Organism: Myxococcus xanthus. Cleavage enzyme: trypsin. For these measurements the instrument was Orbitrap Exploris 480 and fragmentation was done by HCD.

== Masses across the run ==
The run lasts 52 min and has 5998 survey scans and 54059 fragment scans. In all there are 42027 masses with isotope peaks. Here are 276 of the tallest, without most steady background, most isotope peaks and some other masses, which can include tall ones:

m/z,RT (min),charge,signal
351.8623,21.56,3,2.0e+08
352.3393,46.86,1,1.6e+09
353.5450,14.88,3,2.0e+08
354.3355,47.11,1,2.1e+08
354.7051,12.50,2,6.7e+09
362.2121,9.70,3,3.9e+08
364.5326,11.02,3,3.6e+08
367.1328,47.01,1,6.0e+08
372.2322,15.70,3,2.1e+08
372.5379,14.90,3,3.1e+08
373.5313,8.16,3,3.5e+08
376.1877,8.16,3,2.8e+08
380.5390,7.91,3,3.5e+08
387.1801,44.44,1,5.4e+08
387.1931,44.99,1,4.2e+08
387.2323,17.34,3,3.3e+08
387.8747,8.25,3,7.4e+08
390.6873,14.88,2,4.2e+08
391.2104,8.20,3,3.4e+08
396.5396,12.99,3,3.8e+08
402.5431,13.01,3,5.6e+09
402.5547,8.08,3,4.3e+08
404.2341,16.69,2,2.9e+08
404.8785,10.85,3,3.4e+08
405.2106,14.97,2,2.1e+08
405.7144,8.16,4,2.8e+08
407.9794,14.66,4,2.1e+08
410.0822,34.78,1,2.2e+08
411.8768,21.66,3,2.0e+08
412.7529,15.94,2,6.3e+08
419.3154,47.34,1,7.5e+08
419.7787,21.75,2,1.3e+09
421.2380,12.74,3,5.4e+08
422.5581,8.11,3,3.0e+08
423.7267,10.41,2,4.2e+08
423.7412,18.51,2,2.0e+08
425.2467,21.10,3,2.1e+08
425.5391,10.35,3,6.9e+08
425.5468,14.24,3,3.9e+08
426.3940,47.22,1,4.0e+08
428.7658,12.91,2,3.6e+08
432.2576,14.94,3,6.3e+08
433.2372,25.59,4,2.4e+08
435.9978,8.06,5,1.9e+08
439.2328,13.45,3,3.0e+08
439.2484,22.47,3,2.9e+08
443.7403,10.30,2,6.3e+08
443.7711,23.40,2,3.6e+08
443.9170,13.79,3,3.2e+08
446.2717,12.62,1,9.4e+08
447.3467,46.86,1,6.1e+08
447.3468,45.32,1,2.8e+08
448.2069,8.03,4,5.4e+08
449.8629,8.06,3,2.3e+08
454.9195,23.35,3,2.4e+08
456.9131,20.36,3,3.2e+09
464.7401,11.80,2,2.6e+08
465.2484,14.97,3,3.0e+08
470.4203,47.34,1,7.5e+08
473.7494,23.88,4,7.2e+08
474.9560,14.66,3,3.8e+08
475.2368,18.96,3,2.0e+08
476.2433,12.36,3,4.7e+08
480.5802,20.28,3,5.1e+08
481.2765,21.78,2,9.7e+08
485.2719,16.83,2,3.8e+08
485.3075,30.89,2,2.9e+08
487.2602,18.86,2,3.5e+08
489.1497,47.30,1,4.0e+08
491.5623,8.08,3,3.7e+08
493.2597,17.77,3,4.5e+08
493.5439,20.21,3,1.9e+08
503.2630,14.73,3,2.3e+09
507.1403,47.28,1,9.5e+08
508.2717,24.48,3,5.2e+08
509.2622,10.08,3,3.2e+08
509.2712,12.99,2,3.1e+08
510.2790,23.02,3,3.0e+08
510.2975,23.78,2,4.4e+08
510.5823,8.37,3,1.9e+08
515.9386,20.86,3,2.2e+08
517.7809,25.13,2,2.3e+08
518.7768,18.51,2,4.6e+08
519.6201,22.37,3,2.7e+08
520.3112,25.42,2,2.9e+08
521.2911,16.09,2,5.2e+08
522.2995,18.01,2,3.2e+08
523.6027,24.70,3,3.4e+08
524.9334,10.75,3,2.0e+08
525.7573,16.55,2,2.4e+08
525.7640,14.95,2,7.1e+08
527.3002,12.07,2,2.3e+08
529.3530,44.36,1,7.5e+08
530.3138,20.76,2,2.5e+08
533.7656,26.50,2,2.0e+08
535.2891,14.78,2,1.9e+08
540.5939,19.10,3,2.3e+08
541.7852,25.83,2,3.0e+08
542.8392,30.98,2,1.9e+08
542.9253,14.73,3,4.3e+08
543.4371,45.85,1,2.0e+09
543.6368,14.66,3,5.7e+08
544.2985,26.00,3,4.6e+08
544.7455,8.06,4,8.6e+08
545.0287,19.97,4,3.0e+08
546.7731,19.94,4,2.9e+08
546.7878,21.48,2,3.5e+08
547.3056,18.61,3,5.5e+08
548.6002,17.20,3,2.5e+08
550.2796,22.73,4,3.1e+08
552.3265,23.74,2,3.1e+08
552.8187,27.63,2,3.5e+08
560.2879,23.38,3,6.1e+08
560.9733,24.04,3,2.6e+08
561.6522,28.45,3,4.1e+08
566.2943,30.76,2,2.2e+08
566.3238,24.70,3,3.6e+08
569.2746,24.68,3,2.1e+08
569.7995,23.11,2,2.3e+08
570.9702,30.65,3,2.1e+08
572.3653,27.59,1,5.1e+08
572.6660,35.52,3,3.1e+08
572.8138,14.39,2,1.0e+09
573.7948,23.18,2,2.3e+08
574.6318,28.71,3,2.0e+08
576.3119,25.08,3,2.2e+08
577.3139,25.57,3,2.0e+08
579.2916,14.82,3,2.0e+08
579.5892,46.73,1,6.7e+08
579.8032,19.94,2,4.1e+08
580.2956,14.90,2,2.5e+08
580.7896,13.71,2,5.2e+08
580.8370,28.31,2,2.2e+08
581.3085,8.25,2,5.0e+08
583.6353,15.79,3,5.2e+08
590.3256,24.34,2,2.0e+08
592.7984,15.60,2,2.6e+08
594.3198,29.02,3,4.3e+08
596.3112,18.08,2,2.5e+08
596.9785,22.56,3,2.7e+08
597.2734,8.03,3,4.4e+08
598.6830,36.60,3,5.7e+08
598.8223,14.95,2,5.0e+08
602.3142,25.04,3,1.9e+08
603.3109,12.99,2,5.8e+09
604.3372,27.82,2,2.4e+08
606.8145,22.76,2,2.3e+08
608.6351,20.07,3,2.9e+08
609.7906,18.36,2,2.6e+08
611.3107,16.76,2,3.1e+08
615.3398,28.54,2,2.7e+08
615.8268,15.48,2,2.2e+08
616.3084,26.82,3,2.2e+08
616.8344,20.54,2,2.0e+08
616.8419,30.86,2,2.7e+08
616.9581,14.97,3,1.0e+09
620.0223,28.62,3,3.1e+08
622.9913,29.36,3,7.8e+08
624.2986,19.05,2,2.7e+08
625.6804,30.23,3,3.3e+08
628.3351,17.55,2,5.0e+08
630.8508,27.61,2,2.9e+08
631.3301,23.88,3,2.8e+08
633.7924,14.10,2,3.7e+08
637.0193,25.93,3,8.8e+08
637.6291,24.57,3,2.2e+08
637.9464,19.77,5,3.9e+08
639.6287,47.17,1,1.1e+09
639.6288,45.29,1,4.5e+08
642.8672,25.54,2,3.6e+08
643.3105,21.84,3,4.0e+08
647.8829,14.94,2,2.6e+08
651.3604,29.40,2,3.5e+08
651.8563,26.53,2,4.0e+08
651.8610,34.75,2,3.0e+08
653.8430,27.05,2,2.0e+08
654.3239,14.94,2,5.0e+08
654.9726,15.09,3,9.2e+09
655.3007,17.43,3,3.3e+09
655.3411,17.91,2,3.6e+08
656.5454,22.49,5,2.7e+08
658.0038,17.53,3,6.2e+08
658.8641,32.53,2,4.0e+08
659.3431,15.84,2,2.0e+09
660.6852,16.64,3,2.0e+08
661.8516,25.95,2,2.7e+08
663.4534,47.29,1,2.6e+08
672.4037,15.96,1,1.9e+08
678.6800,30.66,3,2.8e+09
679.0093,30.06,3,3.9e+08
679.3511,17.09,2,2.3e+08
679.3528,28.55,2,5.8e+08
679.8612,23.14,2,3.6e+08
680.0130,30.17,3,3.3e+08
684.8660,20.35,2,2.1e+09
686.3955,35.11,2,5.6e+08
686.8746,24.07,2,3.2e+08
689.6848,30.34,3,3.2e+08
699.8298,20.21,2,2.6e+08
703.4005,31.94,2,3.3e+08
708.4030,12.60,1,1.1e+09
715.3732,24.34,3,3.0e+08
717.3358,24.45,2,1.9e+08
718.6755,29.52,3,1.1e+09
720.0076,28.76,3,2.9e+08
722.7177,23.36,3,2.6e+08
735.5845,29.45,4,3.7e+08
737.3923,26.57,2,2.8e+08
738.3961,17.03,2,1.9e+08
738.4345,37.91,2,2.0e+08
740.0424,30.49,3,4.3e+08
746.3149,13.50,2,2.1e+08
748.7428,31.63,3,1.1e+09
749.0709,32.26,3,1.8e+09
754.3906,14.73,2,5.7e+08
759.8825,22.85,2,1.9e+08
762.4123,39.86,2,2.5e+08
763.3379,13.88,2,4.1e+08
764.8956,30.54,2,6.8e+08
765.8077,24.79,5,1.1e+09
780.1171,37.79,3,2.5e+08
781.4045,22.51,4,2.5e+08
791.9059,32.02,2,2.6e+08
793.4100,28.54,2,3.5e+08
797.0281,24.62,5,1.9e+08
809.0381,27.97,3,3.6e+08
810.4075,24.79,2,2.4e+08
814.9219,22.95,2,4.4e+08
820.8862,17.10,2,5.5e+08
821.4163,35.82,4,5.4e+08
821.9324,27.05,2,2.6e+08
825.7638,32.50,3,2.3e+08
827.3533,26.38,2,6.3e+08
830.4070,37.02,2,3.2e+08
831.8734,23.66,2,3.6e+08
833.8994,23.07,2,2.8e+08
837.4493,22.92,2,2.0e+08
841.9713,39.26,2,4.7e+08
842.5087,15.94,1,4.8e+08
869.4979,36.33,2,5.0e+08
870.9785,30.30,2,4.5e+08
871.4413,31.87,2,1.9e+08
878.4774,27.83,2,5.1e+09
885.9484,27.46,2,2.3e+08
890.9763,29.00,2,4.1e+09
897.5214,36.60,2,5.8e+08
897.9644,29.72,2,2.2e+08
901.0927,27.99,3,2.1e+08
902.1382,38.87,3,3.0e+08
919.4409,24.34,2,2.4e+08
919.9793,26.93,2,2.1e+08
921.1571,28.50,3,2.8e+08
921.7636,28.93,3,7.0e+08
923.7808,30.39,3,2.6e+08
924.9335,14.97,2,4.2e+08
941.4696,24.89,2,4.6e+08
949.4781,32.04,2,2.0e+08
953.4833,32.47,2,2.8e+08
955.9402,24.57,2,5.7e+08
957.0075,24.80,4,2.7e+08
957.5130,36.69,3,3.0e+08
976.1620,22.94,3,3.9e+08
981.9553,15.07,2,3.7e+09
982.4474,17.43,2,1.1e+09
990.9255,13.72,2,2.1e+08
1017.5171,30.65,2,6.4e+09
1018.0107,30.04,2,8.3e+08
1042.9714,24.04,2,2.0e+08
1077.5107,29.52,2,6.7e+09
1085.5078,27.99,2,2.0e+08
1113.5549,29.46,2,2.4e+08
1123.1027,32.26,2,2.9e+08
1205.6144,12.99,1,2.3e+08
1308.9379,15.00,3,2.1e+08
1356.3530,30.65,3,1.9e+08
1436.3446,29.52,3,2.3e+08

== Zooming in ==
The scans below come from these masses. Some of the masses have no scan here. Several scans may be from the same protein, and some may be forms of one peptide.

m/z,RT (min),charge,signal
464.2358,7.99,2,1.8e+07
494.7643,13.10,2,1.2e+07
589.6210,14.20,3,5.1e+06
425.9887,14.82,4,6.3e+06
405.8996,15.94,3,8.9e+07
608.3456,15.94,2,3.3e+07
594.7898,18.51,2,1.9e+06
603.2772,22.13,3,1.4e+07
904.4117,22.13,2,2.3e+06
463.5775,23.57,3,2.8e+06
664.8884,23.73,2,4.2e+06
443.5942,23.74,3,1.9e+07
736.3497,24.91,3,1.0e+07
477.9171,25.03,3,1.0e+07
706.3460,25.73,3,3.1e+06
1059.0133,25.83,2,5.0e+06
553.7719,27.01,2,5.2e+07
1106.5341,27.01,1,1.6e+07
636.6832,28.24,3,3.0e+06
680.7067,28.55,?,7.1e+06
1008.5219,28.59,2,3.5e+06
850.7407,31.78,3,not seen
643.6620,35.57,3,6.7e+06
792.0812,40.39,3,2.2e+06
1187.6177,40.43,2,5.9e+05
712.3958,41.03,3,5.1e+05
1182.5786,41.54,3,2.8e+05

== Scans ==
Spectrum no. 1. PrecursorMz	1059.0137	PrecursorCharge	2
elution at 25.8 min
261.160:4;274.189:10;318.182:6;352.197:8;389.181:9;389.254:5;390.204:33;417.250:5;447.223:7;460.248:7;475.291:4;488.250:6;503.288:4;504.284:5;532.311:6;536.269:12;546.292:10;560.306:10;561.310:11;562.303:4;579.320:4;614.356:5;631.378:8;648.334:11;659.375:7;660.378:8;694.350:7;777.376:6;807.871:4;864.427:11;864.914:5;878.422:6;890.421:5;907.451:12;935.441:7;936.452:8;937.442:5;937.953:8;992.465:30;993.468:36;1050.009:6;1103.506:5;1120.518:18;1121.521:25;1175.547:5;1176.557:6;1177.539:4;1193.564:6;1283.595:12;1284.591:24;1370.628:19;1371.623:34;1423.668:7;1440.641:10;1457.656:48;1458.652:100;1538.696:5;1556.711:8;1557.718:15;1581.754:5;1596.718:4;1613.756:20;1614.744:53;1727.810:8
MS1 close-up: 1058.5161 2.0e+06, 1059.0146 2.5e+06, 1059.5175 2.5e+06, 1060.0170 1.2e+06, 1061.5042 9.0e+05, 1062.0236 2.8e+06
Suggested sequence: LEFLGVSSYQGGTESTGEVR isolated at M+1
Chance of being right: 0.90
Also possible: none
From: Hypoxanthine phosphoribosyltransferase (hpt, A0A4Y6CES9)
Annotated peaks: 261.160 internal FL, 274.189 y2, 318.182 internal FLG, 390.204 b3, 417.250 internal FLGV, 447.223 internal EFLG, 460.248 y4, 475.291 a4, 503.288 b4, 532.311 a5, 560.306 b5, 561.310 y5, 648.334 y6, 659.375 b6, 660.378 b6 13C, 777.376 y7, 878.422 y8, 935.441 y9, 936.452 y9 13C, 937.442 y18²⁺, 992.465 y10, 993.468 y19-NH3²⁺, 1050.009 prec-NH3²⁺, 1103.506 y11-NH3, 1120.518 y11, 1121.521 y11 13C, 1283.595 y12, 1284.591 y12 13C, 1370.628 y13, 1371.623 y13 13C, 1440.641 y14-NH3, 1457.656 y14, 1458.652 y14 13C, 1538.696 b15-NH3, 1556.711 y15, 1557.718 y15 13C, 1596.718 y16-NH3, 1613.756 y16

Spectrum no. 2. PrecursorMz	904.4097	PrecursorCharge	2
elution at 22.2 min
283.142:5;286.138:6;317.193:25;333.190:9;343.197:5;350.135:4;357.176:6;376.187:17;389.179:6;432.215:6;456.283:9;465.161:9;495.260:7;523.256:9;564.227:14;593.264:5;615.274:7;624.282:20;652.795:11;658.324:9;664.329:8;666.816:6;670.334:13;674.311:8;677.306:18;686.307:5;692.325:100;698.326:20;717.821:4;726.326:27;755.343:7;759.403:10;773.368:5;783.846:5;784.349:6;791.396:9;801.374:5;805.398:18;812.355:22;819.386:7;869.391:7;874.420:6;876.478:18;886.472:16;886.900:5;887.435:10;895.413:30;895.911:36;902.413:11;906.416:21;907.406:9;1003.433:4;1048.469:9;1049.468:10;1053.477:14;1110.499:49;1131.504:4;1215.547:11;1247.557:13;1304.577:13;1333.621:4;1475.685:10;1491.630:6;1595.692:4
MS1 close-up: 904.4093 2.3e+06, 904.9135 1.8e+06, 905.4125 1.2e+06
Suggested sequence: ALGDFGHGFTQGGMDAAR
Chance of being right: 0.99
Also possible: none
From: DAGKc domain-containing protein (MXAN_4683, Q1D3C4)
Annotated peaks: 286.138 internal LGD, 317.193 y3, 357.176 b4, 432.215 y4, 615.274 y12-H2O²⁺, 624.282 y12²⁺, 652.795 y13²⁺, 670.334 a7, 677.306 y7, 698.326 b7, 726.326 y14²⁺, 755.343 b8, 783.846 y15²⁺, 784.349 y15²⁺ 13C, 812.355 y16²⁺, 874.420 a9, 895.413 prec-H2O²⁺, 895.911 prec-H2O²⁺ 13C, 902.413 b9, 906.416 y9, 1053.477 y10, 1110.499 y11, 1247.557 y12, 1304.577 y13, 1491.630 b15

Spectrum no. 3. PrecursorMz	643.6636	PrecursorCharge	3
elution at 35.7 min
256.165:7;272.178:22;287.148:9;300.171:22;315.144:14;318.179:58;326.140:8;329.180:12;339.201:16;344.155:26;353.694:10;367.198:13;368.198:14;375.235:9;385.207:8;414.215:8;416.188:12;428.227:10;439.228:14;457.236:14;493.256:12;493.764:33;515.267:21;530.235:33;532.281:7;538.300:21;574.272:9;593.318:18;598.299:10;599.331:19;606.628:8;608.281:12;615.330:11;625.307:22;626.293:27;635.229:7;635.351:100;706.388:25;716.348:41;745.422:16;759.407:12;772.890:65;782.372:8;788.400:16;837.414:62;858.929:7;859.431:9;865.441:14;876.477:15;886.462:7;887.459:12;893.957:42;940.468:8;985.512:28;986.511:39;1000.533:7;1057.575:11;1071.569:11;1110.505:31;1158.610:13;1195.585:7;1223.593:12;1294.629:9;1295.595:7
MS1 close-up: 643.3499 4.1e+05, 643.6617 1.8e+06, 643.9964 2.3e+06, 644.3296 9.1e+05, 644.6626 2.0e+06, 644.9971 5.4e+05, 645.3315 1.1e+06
Suggested sequence: AALELFEQEGLAPYLSR, carrying a sodium ion in place of a proton (+21.982 Da) at an undetermined site
Chance of being right: 0.90
Also possible: none
From: Bifunctional ligase/repressor BirA (birA, P06709, Escherichia coli), a common contaminant
Annotated peaks: 256.165 b3, 318.179 y5²⁺, 339.201 internal GLAP, 353.694 y6²⁺, 367.198 b4-H2O, 375.235 y3, 385.207 b4, 538.300 y4, 635.351 y5, 706.388 y6, 716.348 y12²⁺, 772.890 y13²⁺, 837.414 y14²⁺, 893.957 y15²⁺, 1110.505 b10, 1223.593 b11, 1294.629 b12

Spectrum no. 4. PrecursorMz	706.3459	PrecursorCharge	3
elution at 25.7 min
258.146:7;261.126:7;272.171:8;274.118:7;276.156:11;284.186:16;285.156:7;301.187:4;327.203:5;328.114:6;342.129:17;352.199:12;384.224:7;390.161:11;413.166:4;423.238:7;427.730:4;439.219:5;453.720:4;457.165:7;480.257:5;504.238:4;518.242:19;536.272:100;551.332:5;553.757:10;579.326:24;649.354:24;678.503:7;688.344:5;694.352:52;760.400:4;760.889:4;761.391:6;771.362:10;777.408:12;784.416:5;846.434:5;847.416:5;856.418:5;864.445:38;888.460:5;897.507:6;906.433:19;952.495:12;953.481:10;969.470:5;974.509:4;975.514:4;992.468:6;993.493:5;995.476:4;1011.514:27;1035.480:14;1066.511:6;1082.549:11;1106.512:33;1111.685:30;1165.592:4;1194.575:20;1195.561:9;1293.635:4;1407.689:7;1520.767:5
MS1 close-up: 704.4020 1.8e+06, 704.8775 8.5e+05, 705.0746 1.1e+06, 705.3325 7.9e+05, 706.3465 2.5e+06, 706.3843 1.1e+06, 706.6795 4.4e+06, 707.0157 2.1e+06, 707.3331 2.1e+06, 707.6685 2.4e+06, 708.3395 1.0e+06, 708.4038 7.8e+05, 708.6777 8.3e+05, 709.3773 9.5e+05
Suggested sequence: THLAGVDPDEAFSQIPYEK
Chance of being right: 0.99
Also possible: none
From: Aminopeptidase N (MXAN_5137, Q1D232)
Annotated peaks: 258.146 y2-H2O, 261.126 internal PY, 276.156 y2, 328.114 internal DPD, 342.129 internal PDE, 352.199 b3, 413.166 internal PDEA, 423.238 b4, 439.219 y3, 453.720 b9²⁺, 480.257 b5, 518.242 b10²⁺, 536.272 y4, 551.332 a6, 553.757 b11²⁺, 579.326 b6, 649.354 y5, 694.352 b7, 777.408 y6, 846.434 y7-H2O, 847.416 y7-NH3, 864.445 y7, 906.433 b9, 1011.514 y8, 1035.480 b10, 1082.549 y9, 1106.512 b11, 1194.575 y10-NH3
Apparently also in the isolation window: LVGGVAVINVGAATETEMKEK, 3+, precursor 706.05. Ions: 327.203 b4, 995.476 y8, 1066.511 y9, 1293.635 y12, 1407.689 y13, 1520.767 y14

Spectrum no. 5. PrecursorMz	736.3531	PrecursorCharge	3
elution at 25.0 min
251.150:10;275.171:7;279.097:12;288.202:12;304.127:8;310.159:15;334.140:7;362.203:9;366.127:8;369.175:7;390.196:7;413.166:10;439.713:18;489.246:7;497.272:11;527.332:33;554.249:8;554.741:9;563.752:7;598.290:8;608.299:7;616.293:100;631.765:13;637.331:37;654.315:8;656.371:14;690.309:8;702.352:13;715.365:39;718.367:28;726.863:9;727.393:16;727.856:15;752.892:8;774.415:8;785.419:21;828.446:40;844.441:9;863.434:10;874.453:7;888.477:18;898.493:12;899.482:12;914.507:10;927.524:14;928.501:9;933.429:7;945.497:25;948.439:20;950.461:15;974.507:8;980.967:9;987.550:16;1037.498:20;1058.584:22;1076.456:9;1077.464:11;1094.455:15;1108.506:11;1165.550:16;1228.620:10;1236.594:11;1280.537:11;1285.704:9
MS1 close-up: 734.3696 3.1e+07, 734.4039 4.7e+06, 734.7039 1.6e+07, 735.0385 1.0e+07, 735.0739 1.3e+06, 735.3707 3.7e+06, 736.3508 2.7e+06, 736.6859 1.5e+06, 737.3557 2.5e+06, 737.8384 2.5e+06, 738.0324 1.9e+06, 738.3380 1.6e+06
Suggested sequence: GEFMKDNQGSWVLVPEGEGK
Chance of being right: 0.90
Also possible: none
From: Cyclase/dehydrase (MXAN_4454, Q1D3Z8)
Annotated peaks: 334.140 b3, 390.196 y4, 413.166 internal PEGE, 598.290 y6-H2O, 616.293 y6, 631.765 b11-H2O²⁺, 690.309 b12²⁺, 715.365 y7, 828.446 y8, 863.434 y16-NH3²⁺, 927.524 y9, 1076.456 b10-H2O, 1077.464 b10-H2O 13C, 1094.455 b10, 1280.537 b11
Apparently also in the isolation window: SFAGASSDMLDTIR, 2+, precursor 735.85. Ions: 288.202 y2, 950.461 y8, 1037.498 y9, 1165.550 y11, 1236.594 y12

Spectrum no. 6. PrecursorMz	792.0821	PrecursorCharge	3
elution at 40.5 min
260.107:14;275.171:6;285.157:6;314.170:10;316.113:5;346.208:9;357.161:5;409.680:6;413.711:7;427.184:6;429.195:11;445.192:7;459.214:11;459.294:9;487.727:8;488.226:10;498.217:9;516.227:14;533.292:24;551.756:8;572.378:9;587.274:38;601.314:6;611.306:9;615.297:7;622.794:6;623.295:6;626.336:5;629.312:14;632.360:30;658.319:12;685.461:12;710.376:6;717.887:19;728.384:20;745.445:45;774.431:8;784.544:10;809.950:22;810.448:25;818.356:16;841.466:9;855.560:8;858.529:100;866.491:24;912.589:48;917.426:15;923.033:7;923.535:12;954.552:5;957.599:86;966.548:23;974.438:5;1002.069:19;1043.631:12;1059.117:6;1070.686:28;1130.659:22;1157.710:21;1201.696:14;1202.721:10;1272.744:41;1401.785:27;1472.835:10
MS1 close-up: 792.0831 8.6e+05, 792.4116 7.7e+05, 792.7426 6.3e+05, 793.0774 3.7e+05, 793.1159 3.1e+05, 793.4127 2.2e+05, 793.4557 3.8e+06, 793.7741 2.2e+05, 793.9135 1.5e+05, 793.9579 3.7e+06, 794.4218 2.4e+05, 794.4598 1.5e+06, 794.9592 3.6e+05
Suggested sequence: C[Carbamidomethyl]PVSTIC[Carbamidomethyl]VGQAASMGAVLLLAGAK
Chance of being right: 0.99
Also possible: none
From: ATP-dependent Clp protease proteolytic subunit 1 (clpP1, Q1DAT0) (or a close relative)
Annotated peaks: 260.107 internal MGA, 275.171 y3, 285.157 internal VGQ, 346.208 y4, 357.161 b3, 459.294 y5, 572.378 y6, 658.319 b6, 685.461 y7, 784.544 y8, 818.356 b7, 855.560 y9, 912.589 y10, 917.426 b8, 974.438 b9, 1043.631 y11, 1130.659 y12, 1201.696 y13, 1272.744 y14

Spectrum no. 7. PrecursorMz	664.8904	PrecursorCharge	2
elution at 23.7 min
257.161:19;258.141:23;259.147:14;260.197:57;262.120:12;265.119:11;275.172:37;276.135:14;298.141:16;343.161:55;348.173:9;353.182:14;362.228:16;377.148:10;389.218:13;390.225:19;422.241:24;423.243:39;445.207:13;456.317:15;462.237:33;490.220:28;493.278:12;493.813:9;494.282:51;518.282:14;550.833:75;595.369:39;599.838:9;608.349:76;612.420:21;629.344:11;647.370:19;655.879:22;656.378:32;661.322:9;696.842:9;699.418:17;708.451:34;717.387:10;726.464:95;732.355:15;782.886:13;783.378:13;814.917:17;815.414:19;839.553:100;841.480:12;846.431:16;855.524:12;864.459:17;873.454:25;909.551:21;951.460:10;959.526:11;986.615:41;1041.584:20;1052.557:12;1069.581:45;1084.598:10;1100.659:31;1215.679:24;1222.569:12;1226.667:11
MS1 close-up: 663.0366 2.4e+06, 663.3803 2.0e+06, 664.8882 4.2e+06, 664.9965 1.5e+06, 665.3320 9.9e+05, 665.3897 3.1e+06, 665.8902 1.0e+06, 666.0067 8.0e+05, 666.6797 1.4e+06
Suggested sequence: LDNFINRPVKL
Chance of being right: 0.99
Also possible: none
From: Bifunctional ligase/repressor BirA (birA, P06709, Escherichia coli), a common contaminant
Annotated peaks: 260.197 y2, 262.120 internal NF, 343.161 b3, 377.148 internal DNF, 456.317 y4, 493.813 y8²⁺, 550.833 y9²⁺, 599.838 y10-NH3²⁺, 608.349 y10²⁺, 612.420 y5, 655.879 prec-H2O²⁺, 656.378 prec-NH3²⁺, 726.464 y6, 839.553 y7, 873.454 b7, 986.615 y8, 1041.584 a9, 1052.557 b9-NH3, 1069.581 b9, 1100.659 y9, 1215.679 y10

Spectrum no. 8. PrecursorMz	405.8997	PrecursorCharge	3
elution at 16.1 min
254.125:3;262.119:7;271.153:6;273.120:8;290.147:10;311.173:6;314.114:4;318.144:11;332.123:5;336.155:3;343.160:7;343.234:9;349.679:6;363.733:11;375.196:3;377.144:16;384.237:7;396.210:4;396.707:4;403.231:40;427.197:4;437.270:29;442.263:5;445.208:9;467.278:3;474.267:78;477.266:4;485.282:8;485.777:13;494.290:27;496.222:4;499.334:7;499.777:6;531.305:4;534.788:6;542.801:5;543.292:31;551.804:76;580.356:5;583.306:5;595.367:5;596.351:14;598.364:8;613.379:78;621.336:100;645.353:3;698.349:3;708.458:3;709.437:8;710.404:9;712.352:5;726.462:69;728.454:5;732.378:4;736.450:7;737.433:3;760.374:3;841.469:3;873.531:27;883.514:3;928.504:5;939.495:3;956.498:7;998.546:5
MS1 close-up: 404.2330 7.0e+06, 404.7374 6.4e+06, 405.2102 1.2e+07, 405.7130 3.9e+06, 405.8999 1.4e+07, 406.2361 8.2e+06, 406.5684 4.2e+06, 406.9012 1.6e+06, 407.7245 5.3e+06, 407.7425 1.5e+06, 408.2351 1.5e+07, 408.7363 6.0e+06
Compared with scan 7, the neutral mass is about 113.09 Da lighter. Recurring here: scan 7's b3. Shifted by that mass: scan 7's y4 to 343.234 (y3 here), y5 to 499.334 (y4 here), y6 to 613.379 (y5 here), y7 to 726.462 (y6 here), y8 to 873.531 (y7 here).
Suggested sequence: LDNFINRPVK
Chance of being right: 0.99
Also possible: none
From: Bifunctional ligase/repressor BirA (birA, P06709, Escherichia coli), a common contaminant
Annotated peaks: 262.119 internal NF, 271.153 internal NR, 343.160 b3, 343.234 y3, 363.733 y6²⁺, 377.144 internal DNF, 384.237 internal INR, 437.270 y7²⁺, 485.777 y8-NH3²⁺, 494.290 y8²⁺, 499.334 y4, 531.305 internal FINR, 542.801 y9-H2O²⁺, 543.292 y9-NH3²⁺, 551.804 y9²⁺, 596.351 y5-NH3, 613.379 y5, 709.437 y6-NH3, 726.462 y6, 873.531 y7

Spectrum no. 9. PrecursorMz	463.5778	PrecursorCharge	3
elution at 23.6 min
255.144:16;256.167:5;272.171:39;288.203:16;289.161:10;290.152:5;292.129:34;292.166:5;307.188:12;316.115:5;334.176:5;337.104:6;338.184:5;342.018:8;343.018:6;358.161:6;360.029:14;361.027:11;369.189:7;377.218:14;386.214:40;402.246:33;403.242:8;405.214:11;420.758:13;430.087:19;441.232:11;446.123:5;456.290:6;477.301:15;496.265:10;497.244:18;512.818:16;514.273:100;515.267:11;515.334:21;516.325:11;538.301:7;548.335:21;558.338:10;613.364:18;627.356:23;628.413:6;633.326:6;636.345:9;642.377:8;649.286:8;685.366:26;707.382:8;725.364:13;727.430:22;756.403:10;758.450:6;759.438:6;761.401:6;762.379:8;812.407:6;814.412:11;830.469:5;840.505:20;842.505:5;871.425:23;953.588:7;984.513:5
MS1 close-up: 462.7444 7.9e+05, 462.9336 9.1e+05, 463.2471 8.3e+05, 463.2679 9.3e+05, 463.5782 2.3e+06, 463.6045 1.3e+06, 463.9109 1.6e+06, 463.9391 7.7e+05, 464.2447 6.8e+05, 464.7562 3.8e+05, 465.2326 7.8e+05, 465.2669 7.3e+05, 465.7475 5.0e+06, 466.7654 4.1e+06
Suggested sequence: AYGIIDEIQNPR
Chance of being right: 0.99
Also possible: none
From: ATP-dependent Clp protease proteolytic subunit 1 (clpP1, Q1DAT0) (or a close relative)
Annotated peaks: 255.144 y2-NH3, 272.171 y2, 292.129 b3, 334.176 internal YGI, 358.161 internal IDE, 369.189 y3-NH3, 377.218 a4, 386.214 y3, 405.214 b4, 496.265 y4-H2O, 497.244 y4-NH3, 514.273 y4, 627.356 y5, 633.326 b6, 756.403 y6, 871.425 y7, 984.513 y8

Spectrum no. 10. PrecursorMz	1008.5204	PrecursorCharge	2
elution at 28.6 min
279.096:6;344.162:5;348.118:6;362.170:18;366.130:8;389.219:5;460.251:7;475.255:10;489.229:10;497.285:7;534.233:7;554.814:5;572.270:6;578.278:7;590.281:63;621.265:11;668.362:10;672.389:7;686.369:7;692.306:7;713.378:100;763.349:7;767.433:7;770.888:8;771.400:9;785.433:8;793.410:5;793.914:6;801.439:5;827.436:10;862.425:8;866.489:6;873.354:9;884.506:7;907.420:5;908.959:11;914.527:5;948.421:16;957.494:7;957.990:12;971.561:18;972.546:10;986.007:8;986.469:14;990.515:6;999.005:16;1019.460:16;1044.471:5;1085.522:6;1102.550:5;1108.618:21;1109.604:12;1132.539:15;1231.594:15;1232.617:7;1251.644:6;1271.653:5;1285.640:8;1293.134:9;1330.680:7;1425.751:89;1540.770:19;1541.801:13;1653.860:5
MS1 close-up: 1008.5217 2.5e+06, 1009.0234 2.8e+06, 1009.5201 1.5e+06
Suggested sequence: TPYLDPGYHGLELVAVDR isolated at M+1
Chance of being right: 0.99
Also possible: none
From: Ig-like domain-containing protein (Q84FF3)
Annotated peaks: 344.162 b3-H2O, 362.170 b3, 389.219 y3, 460.251 y4, 475.255 b4, 554.814 y10²⁺, 572.270 b5-H2O, 590.281 b5, 713.378 y13²⁺, 770.888 y14²⁺, 801.439 y7, 827.436 y15²⁺, 907.420 b8, 908.959 y16²⁺, 914.527 y8, 957.494 y17²⁺, 957.990 y17²⁺ 13C, 971.561 y9, 999.005 prec-H2O²⁺, 1044.471 b9, 1108.618 y10, 1271.653 y11, 1425.751 y13, 1540.770 y14, 1653.860 y15

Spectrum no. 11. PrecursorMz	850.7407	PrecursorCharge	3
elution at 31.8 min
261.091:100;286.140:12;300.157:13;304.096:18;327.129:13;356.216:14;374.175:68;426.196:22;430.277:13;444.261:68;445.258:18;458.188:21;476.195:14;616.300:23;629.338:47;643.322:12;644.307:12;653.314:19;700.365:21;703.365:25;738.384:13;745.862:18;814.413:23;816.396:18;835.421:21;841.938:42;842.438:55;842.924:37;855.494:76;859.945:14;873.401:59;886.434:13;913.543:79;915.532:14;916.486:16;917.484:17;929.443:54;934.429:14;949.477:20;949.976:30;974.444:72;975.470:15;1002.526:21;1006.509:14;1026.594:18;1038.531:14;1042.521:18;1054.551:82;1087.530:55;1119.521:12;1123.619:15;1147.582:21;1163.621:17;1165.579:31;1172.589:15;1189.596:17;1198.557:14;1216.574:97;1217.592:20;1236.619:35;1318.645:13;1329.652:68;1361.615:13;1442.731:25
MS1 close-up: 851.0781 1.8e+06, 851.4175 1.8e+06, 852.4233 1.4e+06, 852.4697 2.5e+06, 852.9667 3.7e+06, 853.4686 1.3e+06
Suggested sequence: SGTTEPFDVGQLEFIDNAGQPATR
Chance of being right: 0.90
Also possible: none
From: DAGKc domain-containing protein (MXAN_4683, Q1D3C4)
Annotated peaks: 444.261 y4, 458.188 b5-H2O, 476.195 b5, 629.338 y6, 700.365 y7, 814.413 y8, 929.443 y9, 934.429 b9, 1042.521 y10, 1172.589 y11-NH3, 1189.596 y11, 1318.645 y12, 1361.615 b13

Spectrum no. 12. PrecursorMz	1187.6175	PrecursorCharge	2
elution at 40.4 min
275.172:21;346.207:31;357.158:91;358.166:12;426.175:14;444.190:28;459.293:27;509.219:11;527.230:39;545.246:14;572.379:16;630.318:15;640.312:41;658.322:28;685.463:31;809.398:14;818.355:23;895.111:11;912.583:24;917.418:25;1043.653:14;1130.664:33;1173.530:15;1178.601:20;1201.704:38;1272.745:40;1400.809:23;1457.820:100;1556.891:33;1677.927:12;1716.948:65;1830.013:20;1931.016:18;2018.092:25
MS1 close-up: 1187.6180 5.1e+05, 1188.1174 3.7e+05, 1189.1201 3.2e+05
The same neutral mass as scan 6, at another charge and at about the same time. Recurring here: scan 6's y4, y5, y6, y7, y10, y12, y13 and y14.
Suggested sequence: C[Carbamidomethyl]PVSTIC[Carbamidomethyl]VGQAASMGAVLLLAGAK
Chance of being right: 0.99
Also possible: none
From: ATP-dependent Clp protease proteolytic subunit 1 (clpP1, Q1DAT0) (or a close relative)
Annotated peaks: 275.172 y3, 346.207 y4, 357.158 b3, 426.175 b4-H2O, 444.190 b4, 459.293 y5, 527.230 b5-H2O, 545.246 b5, 572.379 y6, 640.312 b6-H2O, 658.322 b6, 685.463 y7, 818.355 b7, 912.583 y10, 917.418 b8, 1130.664 y12, 1173.530 b11, 1178.601 prec-H2O²⁺, 1201.704 y13, 1272.745 y14, 1400.809 y15, 1457.820 y16, 1556.891 y17, 1830.013 y19, 1931.016 y20, 2018.092 y21

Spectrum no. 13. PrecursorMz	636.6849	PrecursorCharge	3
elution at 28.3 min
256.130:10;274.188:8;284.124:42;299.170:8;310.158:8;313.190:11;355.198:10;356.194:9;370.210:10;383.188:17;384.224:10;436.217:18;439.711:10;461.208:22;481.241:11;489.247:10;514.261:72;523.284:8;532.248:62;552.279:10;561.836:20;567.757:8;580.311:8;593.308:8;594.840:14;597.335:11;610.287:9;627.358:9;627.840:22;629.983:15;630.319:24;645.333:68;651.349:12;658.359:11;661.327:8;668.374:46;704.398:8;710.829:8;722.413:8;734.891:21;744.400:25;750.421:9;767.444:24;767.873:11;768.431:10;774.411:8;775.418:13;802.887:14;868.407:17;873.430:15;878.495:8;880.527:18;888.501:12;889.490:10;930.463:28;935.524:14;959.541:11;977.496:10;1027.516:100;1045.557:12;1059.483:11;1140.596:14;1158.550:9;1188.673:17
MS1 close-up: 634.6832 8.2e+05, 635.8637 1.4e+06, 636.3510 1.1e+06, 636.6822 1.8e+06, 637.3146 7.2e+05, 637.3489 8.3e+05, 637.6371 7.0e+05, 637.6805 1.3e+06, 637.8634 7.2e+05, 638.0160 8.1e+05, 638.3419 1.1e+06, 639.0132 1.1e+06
Suggested sequence: AVQGVNVVIPGEVLANDGR isolated at M+1
Chance of being right: 0.99
Also possible: none
From: Ig-like domain-containing protein (Q84FF3)
Annotated peaks: 284.124 internal PGE, 299.170 b3, 313.190 internal VNV, 356.194 b4, 370.210 internal GVNV, 384.224 internal VQGV, 461.208 y4, 514.261 y10²⁺, 532.248 y5, 552.279 b6-NH3, 645.333 y6, 651.349 b7-NH3, 668.374 b7, 744.400 y7, 750.421 b8-NH3, 767.444 b8, 873.430 y8, 880.527 b9, 930.463 y9, 1027.516 y10, 1140.596 y11

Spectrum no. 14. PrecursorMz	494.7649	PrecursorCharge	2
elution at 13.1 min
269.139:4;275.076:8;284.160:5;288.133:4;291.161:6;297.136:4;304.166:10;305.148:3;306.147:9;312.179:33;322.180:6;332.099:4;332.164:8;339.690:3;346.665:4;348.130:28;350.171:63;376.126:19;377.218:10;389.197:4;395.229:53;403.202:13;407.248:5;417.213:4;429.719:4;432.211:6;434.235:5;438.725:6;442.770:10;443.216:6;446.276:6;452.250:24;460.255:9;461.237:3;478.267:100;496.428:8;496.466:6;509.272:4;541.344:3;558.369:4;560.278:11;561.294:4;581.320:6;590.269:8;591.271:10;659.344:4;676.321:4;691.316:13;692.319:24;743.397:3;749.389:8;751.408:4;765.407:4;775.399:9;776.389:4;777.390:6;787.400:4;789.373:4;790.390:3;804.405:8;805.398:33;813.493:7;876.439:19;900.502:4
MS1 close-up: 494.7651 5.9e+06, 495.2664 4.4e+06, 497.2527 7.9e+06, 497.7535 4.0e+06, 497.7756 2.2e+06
Suggested sequence: unidentified

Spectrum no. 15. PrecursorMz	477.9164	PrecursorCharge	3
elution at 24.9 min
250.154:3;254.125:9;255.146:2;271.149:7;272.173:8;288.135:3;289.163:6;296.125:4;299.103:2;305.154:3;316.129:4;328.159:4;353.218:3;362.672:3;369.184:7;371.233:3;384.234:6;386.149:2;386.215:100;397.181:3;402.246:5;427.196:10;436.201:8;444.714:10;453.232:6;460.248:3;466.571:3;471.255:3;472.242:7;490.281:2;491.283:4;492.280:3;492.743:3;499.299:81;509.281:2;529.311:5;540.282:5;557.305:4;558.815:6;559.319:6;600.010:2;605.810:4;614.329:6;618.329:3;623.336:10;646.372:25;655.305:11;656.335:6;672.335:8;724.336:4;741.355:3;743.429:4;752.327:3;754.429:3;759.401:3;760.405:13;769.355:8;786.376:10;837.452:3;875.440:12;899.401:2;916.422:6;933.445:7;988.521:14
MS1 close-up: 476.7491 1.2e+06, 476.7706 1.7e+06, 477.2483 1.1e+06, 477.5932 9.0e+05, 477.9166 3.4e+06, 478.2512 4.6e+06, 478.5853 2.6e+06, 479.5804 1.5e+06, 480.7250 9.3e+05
Suggested sequence: WEKLDNFINRP
Chance of being right: 0.99
Also possible: none
From: Bifunctional ligase/repressor BirA (birA, P06709, Escherichia coli), a common contaminant
Annotated peaks: 250.154 y4²⁺, 255.146 y2-NH3, 272.173 y2, 288.135 a2, 316.129 b2, 328.159 b5-NH3²⁺, 369.184 y3-NH3, 384.234 internal INR, 386.215 y3, 427.196 b3-NH3, 471.255 internal KLDN, 472.242 prec-NH3³⁺, 499.299 y4, 529.311 a4, 540.282 b4-NH3, 557.305 b4, 558.815 y9²⁺, 559.319 y9²⁺ 13C, 614.329 y10-H2O²⁺, 623.336 y10²⁺, 646.372 y5, 655.305 b5-NH3, 672.335 b5, 760.405 y6, 769.355 b6-NH3, 786.376 b6, 875.440 y7, 916.422 b7-NH3, 933.445 b7, 988.521 y8

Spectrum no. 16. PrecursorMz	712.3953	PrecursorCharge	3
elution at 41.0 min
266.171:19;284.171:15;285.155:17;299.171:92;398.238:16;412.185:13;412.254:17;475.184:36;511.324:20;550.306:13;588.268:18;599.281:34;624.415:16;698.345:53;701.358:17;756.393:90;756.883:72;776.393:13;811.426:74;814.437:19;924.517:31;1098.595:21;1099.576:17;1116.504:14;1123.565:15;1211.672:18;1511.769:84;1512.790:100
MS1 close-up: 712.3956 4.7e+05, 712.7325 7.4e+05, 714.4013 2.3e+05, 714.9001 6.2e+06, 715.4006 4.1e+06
Suggested sequence: LVGQLIPDFDLLIVDEAHK
Chance of being right: 0.99
Also possible: none
From: Helicase (BHS09_21085, A0AAE6G1H2)
Annotated peaks: 284.171 y2, 285.155 internal VGQ, 299.171 internal GQL, 398.238 b4, 412.254 internal GQLI, 475.184 internal PDFD, 511.324 b5, 588.268 internal PDFDL, 599.281 y5, 624.415 b6, 698.345 y6, 756.393 y13²⁺, 811.426 y7, 924.517 y8, 1098.595 b10, 1211.672 b11, 1511.769 y13

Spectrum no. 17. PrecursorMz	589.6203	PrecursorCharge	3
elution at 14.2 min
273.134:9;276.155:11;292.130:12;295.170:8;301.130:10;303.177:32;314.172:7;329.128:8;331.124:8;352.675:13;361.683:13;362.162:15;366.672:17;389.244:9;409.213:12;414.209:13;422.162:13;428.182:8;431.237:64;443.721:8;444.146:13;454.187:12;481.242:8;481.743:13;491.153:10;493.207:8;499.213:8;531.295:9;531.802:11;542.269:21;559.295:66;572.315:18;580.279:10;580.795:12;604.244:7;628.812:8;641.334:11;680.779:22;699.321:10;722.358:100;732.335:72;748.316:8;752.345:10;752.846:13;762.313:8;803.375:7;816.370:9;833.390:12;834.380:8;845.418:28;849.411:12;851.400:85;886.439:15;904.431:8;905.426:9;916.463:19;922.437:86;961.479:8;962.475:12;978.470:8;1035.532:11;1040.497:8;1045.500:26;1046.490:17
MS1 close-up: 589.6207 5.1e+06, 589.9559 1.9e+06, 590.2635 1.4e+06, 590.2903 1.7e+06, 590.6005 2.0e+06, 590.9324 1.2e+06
Suggested sequence: LKSGDAC[Carbamidomethyl]IAEYQQAGR
Chance of being right: 0.99
Also possible: none
From: Bifunctional ligase/repressor BirA (birA, P06709, Escherichia coli), a common contaminant
Annotated peaks: 292.130 internal YQ, 303.177 y3, 314.172 internal IAE, 331.124 internal SGDA, 361.683 y6²⁺, 366.672 b7²⁺, 414.209 y4-NH3, 431.237 y4, 542.269 y5-NH3, 559.295 y5, 722.358 y6, 732.335 b7, 833.390 y7-H2O, 834.380 y7-NH3, 845.418 b8, 851.400 y7, 904.431 y8-H2O, 905.426 y8-H2O 13C, 916.463 b9, 922.437 y8, 1035.532 y9, 1045.500 b10

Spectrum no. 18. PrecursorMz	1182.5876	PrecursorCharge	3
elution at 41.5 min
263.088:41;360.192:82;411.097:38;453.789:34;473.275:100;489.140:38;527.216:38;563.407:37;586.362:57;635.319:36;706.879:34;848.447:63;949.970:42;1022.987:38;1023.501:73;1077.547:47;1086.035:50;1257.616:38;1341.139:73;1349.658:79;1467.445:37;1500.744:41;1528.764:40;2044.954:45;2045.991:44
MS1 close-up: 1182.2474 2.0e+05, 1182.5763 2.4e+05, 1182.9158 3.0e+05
Suggested sequence: EYFSPNNSPVIDVVAHQFPGPNSSLPVYLIED isolated at M+1
Chance of being right: 0.55
Also possible: another sequence or form (0.45)
From: Ig-like domain-containing protein (Q84FF3), if the peptide is right
Annotated peaks: 263.088 y2, 360.192 internal PVY, 473.275 internal LPVY, 527.216 b4, 586.362 internal PVYLI, 848.447 y7, 1022.987 b18²⁺, 1500.744 y14, 1528.764 b28²⁺, 2044.954 b18

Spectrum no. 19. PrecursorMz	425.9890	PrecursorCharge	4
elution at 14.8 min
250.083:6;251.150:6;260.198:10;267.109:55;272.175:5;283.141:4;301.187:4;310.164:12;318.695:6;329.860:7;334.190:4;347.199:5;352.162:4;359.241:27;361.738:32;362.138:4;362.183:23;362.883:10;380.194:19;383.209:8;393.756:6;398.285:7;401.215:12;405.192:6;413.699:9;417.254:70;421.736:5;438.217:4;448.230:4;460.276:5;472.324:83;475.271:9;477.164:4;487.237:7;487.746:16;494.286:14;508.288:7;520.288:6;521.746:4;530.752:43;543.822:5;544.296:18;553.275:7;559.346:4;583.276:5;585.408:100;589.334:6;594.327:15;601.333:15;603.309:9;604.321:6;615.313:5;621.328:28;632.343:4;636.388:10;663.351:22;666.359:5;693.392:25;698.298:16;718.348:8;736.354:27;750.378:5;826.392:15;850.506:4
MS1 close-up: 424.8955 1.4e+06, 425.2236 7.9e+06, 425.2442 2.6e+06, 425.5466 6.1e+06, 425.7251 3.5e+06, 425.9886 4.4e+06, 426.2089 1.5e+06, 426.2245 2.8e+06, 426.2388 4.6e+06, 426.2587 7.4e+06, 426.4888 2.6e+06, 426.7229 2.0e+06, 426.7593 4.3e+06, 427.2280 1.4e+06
Suggested sequence: KGNTVDVHYKVDVVK
Chance of being right: 0.90
Also possible: none
From: Cyclase/dehydrase (MXAN_4454, Q1D3Z8)
Annotated peaks: 272.175 a3, 283.141 b3-NH3, 329.860 y8³⁺, 362.883 y9³⁺, 383.209 b4-H2O, 401.215 b4, 421.736 prec-NH3⁴⁺, 460.276 y4, 494.286 y8²⁺, 543.822 y9²⁺, 559.346 y5, 601.333 y10²⁺, 615.313 b6, 850.506 y7
Apparently also in the isolation window: EHILLAR, 2+, precursor 426.26. Ions: 267.109 b2, 359.241 y3, 380.194 b3, 472.324 y4, 585.408 y5

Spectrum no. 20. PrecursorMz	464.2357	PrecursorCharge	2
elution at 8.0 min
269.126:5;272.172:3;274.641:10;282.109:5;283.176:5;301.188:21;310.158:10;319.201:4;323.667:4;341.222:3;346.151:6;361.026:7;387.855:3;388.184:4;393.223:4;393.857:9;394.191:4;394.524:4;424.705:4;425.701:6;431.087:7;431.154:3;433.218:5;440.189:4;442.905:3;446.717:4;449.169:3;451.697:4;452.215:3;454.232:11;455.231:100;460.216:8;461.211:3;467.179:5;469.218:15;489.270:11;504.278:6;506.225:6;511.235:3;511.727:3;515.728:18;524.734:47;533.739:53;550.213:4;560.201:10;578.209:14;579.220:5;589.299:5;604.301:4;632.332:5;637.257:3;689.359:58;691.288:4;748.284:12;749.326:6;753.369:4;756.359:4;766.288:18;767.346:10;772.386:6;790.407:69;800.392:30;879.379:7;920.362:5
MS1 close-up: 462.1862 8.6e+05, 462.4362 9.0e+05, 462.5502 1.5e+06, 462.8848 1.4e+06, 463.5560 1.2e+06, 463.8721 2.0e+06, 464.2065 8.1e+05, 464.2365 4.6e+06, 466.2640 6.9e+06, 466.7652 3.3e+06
Suggested sequence: HTGQSIER
Chance of being right: 0.99
Also possible: none
From: ATP-dependent Clp protease proteolytic subunit 1 (clpP1, Q1DAT0) (or a close relative)
Annotated peaks: 455.231 prec-H2O²⁺, 504.278 y4, 511.235 b5, 632.332 y5, 689.359 y6, 772.386 y7-H2O, 790.407 y7

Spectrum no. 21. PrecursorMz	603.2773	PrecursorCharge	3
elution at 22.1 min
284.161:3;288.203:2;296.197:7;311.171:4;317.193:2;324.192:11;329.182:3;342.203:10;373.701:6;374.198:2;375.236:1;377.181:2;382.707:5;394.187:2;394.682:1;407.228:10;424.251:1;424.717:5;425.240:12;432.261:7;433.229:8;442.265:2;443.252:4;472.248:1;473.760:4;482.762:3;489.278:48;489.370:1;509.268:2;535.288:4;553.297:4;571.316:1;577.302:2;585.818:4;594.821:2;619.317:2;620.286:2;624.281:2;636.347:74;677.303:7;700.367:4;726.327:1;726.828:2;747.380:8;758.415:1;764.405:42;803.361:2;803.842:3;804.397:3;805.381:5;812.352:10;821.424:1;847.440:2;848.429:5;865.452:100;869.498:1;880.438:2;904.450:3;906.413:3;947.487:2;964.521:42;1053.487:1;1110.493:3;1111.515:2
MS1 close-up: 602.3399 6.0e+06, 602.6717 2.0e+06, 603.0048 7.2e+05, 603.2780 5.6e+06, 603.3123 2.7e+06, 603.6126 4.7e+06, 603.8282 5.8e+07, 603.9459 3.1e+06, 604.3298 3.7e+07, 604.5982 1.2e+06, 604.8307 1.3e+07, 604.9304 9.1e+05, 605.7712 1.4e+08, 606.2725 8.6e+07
Same neutral mass as scan 2, in a different charge state and at about the same time. Shared peaks include scan 2's y3, y7, y9, y10, y11, y12²⁺, y14²⁺ and y16²⁺.
Suggested sequence: ALGDFGHGFTQGGMDAAR
Chance of being right: 0.90
Also possible: none
From: DAGKc domain-containing protein (MXAN_4683, Q1D3C4)
Annotated peaks: 317.193 y3, 620.286 y6, 624.281 y12²⁺, 677.303 y7, 726.327 y14²⁺, 726.828 y14²⁺ 13C, 803.842 y16-NH3²⁺, 812.352 y16²⁺, 906.413 y9, 1053.487 y10, 1110.493 y11
Apparently also in the isolation window: ELVTQFGGSLR, 2+, precursor 603.83. Ions: 288.203 y2, 342.203 b3, 375.236 y3, 443.252 b4, 489.278 y5, 636.347 y6, 764.405 y7, 865.452 y8, 964.521 y9

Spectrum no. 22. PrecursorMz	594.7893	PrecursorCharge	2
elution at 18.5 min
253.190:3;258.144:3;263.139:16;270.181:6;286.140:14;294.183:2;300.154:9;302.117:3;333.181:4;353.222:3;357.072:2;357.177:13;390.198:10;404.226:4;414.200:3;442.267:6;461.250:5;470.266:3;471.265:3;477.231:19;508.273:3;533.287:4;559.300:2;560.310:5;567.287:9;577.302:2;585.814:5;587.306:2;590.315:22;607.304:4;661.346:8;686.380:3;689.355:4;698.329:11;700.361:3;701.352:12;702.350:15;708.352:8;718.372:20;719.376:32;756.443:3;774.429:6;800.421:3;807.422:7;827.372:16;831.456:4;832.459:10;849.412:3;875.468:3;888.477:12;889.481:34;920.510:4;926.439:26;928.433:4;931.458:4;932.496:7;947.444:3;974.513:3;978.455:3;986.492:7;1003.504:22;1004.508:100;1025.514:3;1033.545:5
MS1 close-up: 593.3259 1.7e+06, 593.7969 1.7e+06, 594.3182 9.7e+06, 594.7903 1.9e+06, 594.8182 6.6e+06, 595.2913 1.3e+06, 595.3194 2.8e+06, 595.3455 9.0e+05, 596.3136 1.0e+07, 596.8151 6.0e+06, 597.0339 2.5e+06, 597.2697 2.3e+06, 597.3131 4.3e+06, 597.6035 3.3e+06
Suggested sequence: YVVEMYASAR
Chance of being right: 0.90
Also possible: none
From: Ig-like domain-containing protein (Q84FF3)
Annotated peaks: 263.139 b2, 404.226 y4, 567.287 y5, 698.329 y6, 827.372 y7, 926.439 y8, 1025.514 y9
Apparently also in the isolation window: ALDGLQLSGGEK, 2+, precursor 594.32. Ions: 300.154 b3, 357.177 b4, 390.198 y4, 477.231 y5, 590.315 y6, 718.372 y7, 831.456 y8, 888.477 y9, 1003.504 y10

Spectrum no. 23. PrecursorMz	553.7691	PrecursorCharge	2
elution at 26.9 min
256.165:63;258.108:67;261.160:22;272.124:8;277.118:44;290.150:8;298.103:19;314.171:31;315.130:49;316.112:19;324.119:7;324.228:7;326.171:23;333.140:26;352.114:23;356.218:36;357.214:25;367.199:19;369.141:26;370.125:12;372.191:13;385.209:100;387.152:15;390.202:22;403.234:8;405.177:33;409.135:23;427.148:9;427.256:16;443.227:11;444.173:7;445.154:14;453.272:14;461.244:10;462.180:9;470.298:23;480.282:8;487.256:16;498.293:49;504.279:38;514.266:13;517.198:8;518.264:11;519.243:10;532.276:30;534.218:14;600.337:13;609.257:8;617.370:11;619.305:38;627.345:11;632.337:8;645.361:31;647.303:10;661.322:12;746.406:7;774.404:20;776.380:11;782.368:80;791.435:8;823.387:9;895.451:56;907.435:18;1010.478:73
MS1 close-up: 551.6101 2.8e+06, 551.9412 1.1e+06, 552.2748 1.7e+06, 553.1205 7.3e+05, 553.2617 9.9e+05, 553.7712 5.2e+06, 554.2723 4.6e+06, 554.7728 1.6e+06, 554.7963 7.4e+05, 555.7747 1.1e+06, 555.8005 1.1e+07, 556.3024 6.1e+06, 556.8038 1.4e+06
Suggested sequence: AALELFEQEG
Chance of being right: 0.99
Also possible: none
From: Bifunctional ligase/repressor BirA (birA, P06709, Escherichia coli), a common contaminant
Annotated peaks: 256.165 b3, 314.171 internal ALE, 315.130 y3-H2O, 316.112 y3-NH3, 333.140 y3, 356.218 internal LEL, 357.214 a4, 367.199 b4-H2O, 369.141 internal EQE-H2O, 372.191 internal ELF-H2O, 385.209 b4, 387.152 internal EQE, 390.202 internal ELF, 405.177 internal FEQ, 427.256 internal ALEL, 444.173 y4-H2O, 445.154 y4-NH3, 462.180 y4, 470.298 a5, 480.282 b5-H2O, 498.293 b5, 518.264 internal LFEQ, 519.243 internal ELFE, 534.218 internal FEQE, 609.257 y5, 617.370 a6, 627.345 b6-H2O, 645.361 b6, 746.406 a7, 774.404 b7

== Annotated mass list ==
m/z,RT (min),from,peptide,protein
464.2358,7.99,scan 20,HTGQSIER,clpP1 (or a close relative)
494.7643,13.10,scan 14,unassigned,-
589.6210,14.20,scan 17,LKSGDAC[Carbamidomethyl]IAEYQQAGR,"birA of Escherichia coli, a contaminant"
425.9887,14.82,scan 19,KGNTVDVHYKVDVVK,Cyclase/dehydrase (Q1D3Z8)
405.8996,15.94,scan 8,LDNFINRPVK,"birA of Escherichia coli, a contaminant"
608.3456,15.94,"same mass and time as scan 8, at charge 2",LDNFINRPVK,"birA of Escherichia coli, a contaminant"
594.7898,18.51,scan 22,YVVEMYASAR,Ig-like domain-containing protein (Q84FF3)
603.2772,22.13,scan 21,ALGDFGHGFTQGGMDAAR,DAGKc domain-containing protein (Q1D3C4)
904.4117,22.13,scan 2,ALGDFGHGFTQGGMDAAR,DAGKc domain-containing protein (Q1D3C4)
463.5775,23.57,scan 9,AYGIIDEIQNPR,clpP1 (or a close relative)
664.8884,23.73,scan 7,LDNFINRPVKL,"birA of Escherichia coli, a contaminant"
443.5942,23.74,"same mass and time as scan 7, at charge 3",LDNFINRPVKL,"birA of Escherichia coli, a contaminant"
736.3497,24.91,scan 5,GEFMKDNQGSWVLVPEGEGK,Cyclase/dehydrase (Q1D3Z8)
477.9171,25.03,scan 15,WEKLDNFINRP,"birA of Escherichia coli, a contaminant"
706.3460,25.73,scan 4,THLAGVDPDEAFSQIPYEK,Aminopeptidase N (Q1D232)
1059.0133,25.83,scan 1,LEFLGVSSYQGGTESTGEVR isolated at M+1,hpt
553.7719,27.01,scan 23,AALELFEQEG,"birA of Escherichia coli, a contaminant"
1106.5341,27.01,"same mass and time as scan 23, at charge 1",AALELFEQEG,"birA of Escherichia coli, a contaminant"
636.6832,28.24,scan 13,AVQGVNVVIPGEVLANDGR isolated at M+1,Ig-like domain-containing protein (Q84FF3)
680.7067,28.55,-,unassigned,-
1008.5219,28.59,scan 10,TPYLDPGYHGLELVAVDR isolated at M+1,Ig-like domain-containing protein (Q84FF3)
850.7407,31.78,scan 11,SGTTEPFDVGQLEFIDNAGQPATR,DAGKc domain-containing protein (Q1D3C4)
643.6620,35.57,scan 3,"AALELFEQEGLAPYLSR plus a sodium ion in place of a proton (+21.982 Da), site not determined","birA of Escherichia coli, a contaminant"
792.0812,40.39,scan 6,C[Carbamidomethyl]PVSTIC[Carbamidomethyl]VGQAASMGAVLLLAGAK,clpP1 (or a close relative)
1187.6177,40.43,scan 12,C[Carbamidomethyl]PVSTIC[Carbamidomethyl]VGQAASMGAVLLLAGAK,clpP1 (or a close relative)
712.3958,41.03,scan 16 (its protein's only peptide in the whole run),LVGQLIPDFDLLIVDEAHK,Helicase (A0AAE6G1H2) (rests on one peptide)
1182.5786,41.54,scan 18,EYFSPNNSPVIDVVAHQFPGPNSSLPVYLIED isolated at M+1 (uncertain),"Ig-like domain-containing protein (Q84FF3), if the peptide is right"

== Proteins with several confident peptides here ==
- Scans 2, 11 and 21: 2 peptides of DAGKc domain-containing protein (MXAN_4683, Q1D3C4). These scans cover residues 30-47 and 119-142 of its 308 residues.
- Scans 3, 7, 8, 15, 17 and 23: 6 peptides of Bifunctional ligase/repressor BirA (birA, P06709, Escherichia coli), a common contaminant. These scans cover residues 101-116 and 248-278 of its 321 residues.
- Scans 5 and 19: 2 peptides of Cyclase/dehydrase (MXAN_4454, Q1D3Z8). These scans cover residues 43-57 and 80-99 of its 141 residues.
- Scans 6, 9, 12 and 20: 3 peptides of ATP-dependent Clp protease proteolytic subunit 1 (clpP1, Q1DAT0). These scans cover residues 88-111, 159-166 and 184-195 of its 206 residues. Each could also come from a close relative.
- Scans 10, 13 and 22: 3 peptides of Ig-like domain-containing protein (Q84FF3). These scans cover residues 52-70, 184-201 and 300-309 of its 344 residues. Scan 18 may belong here too.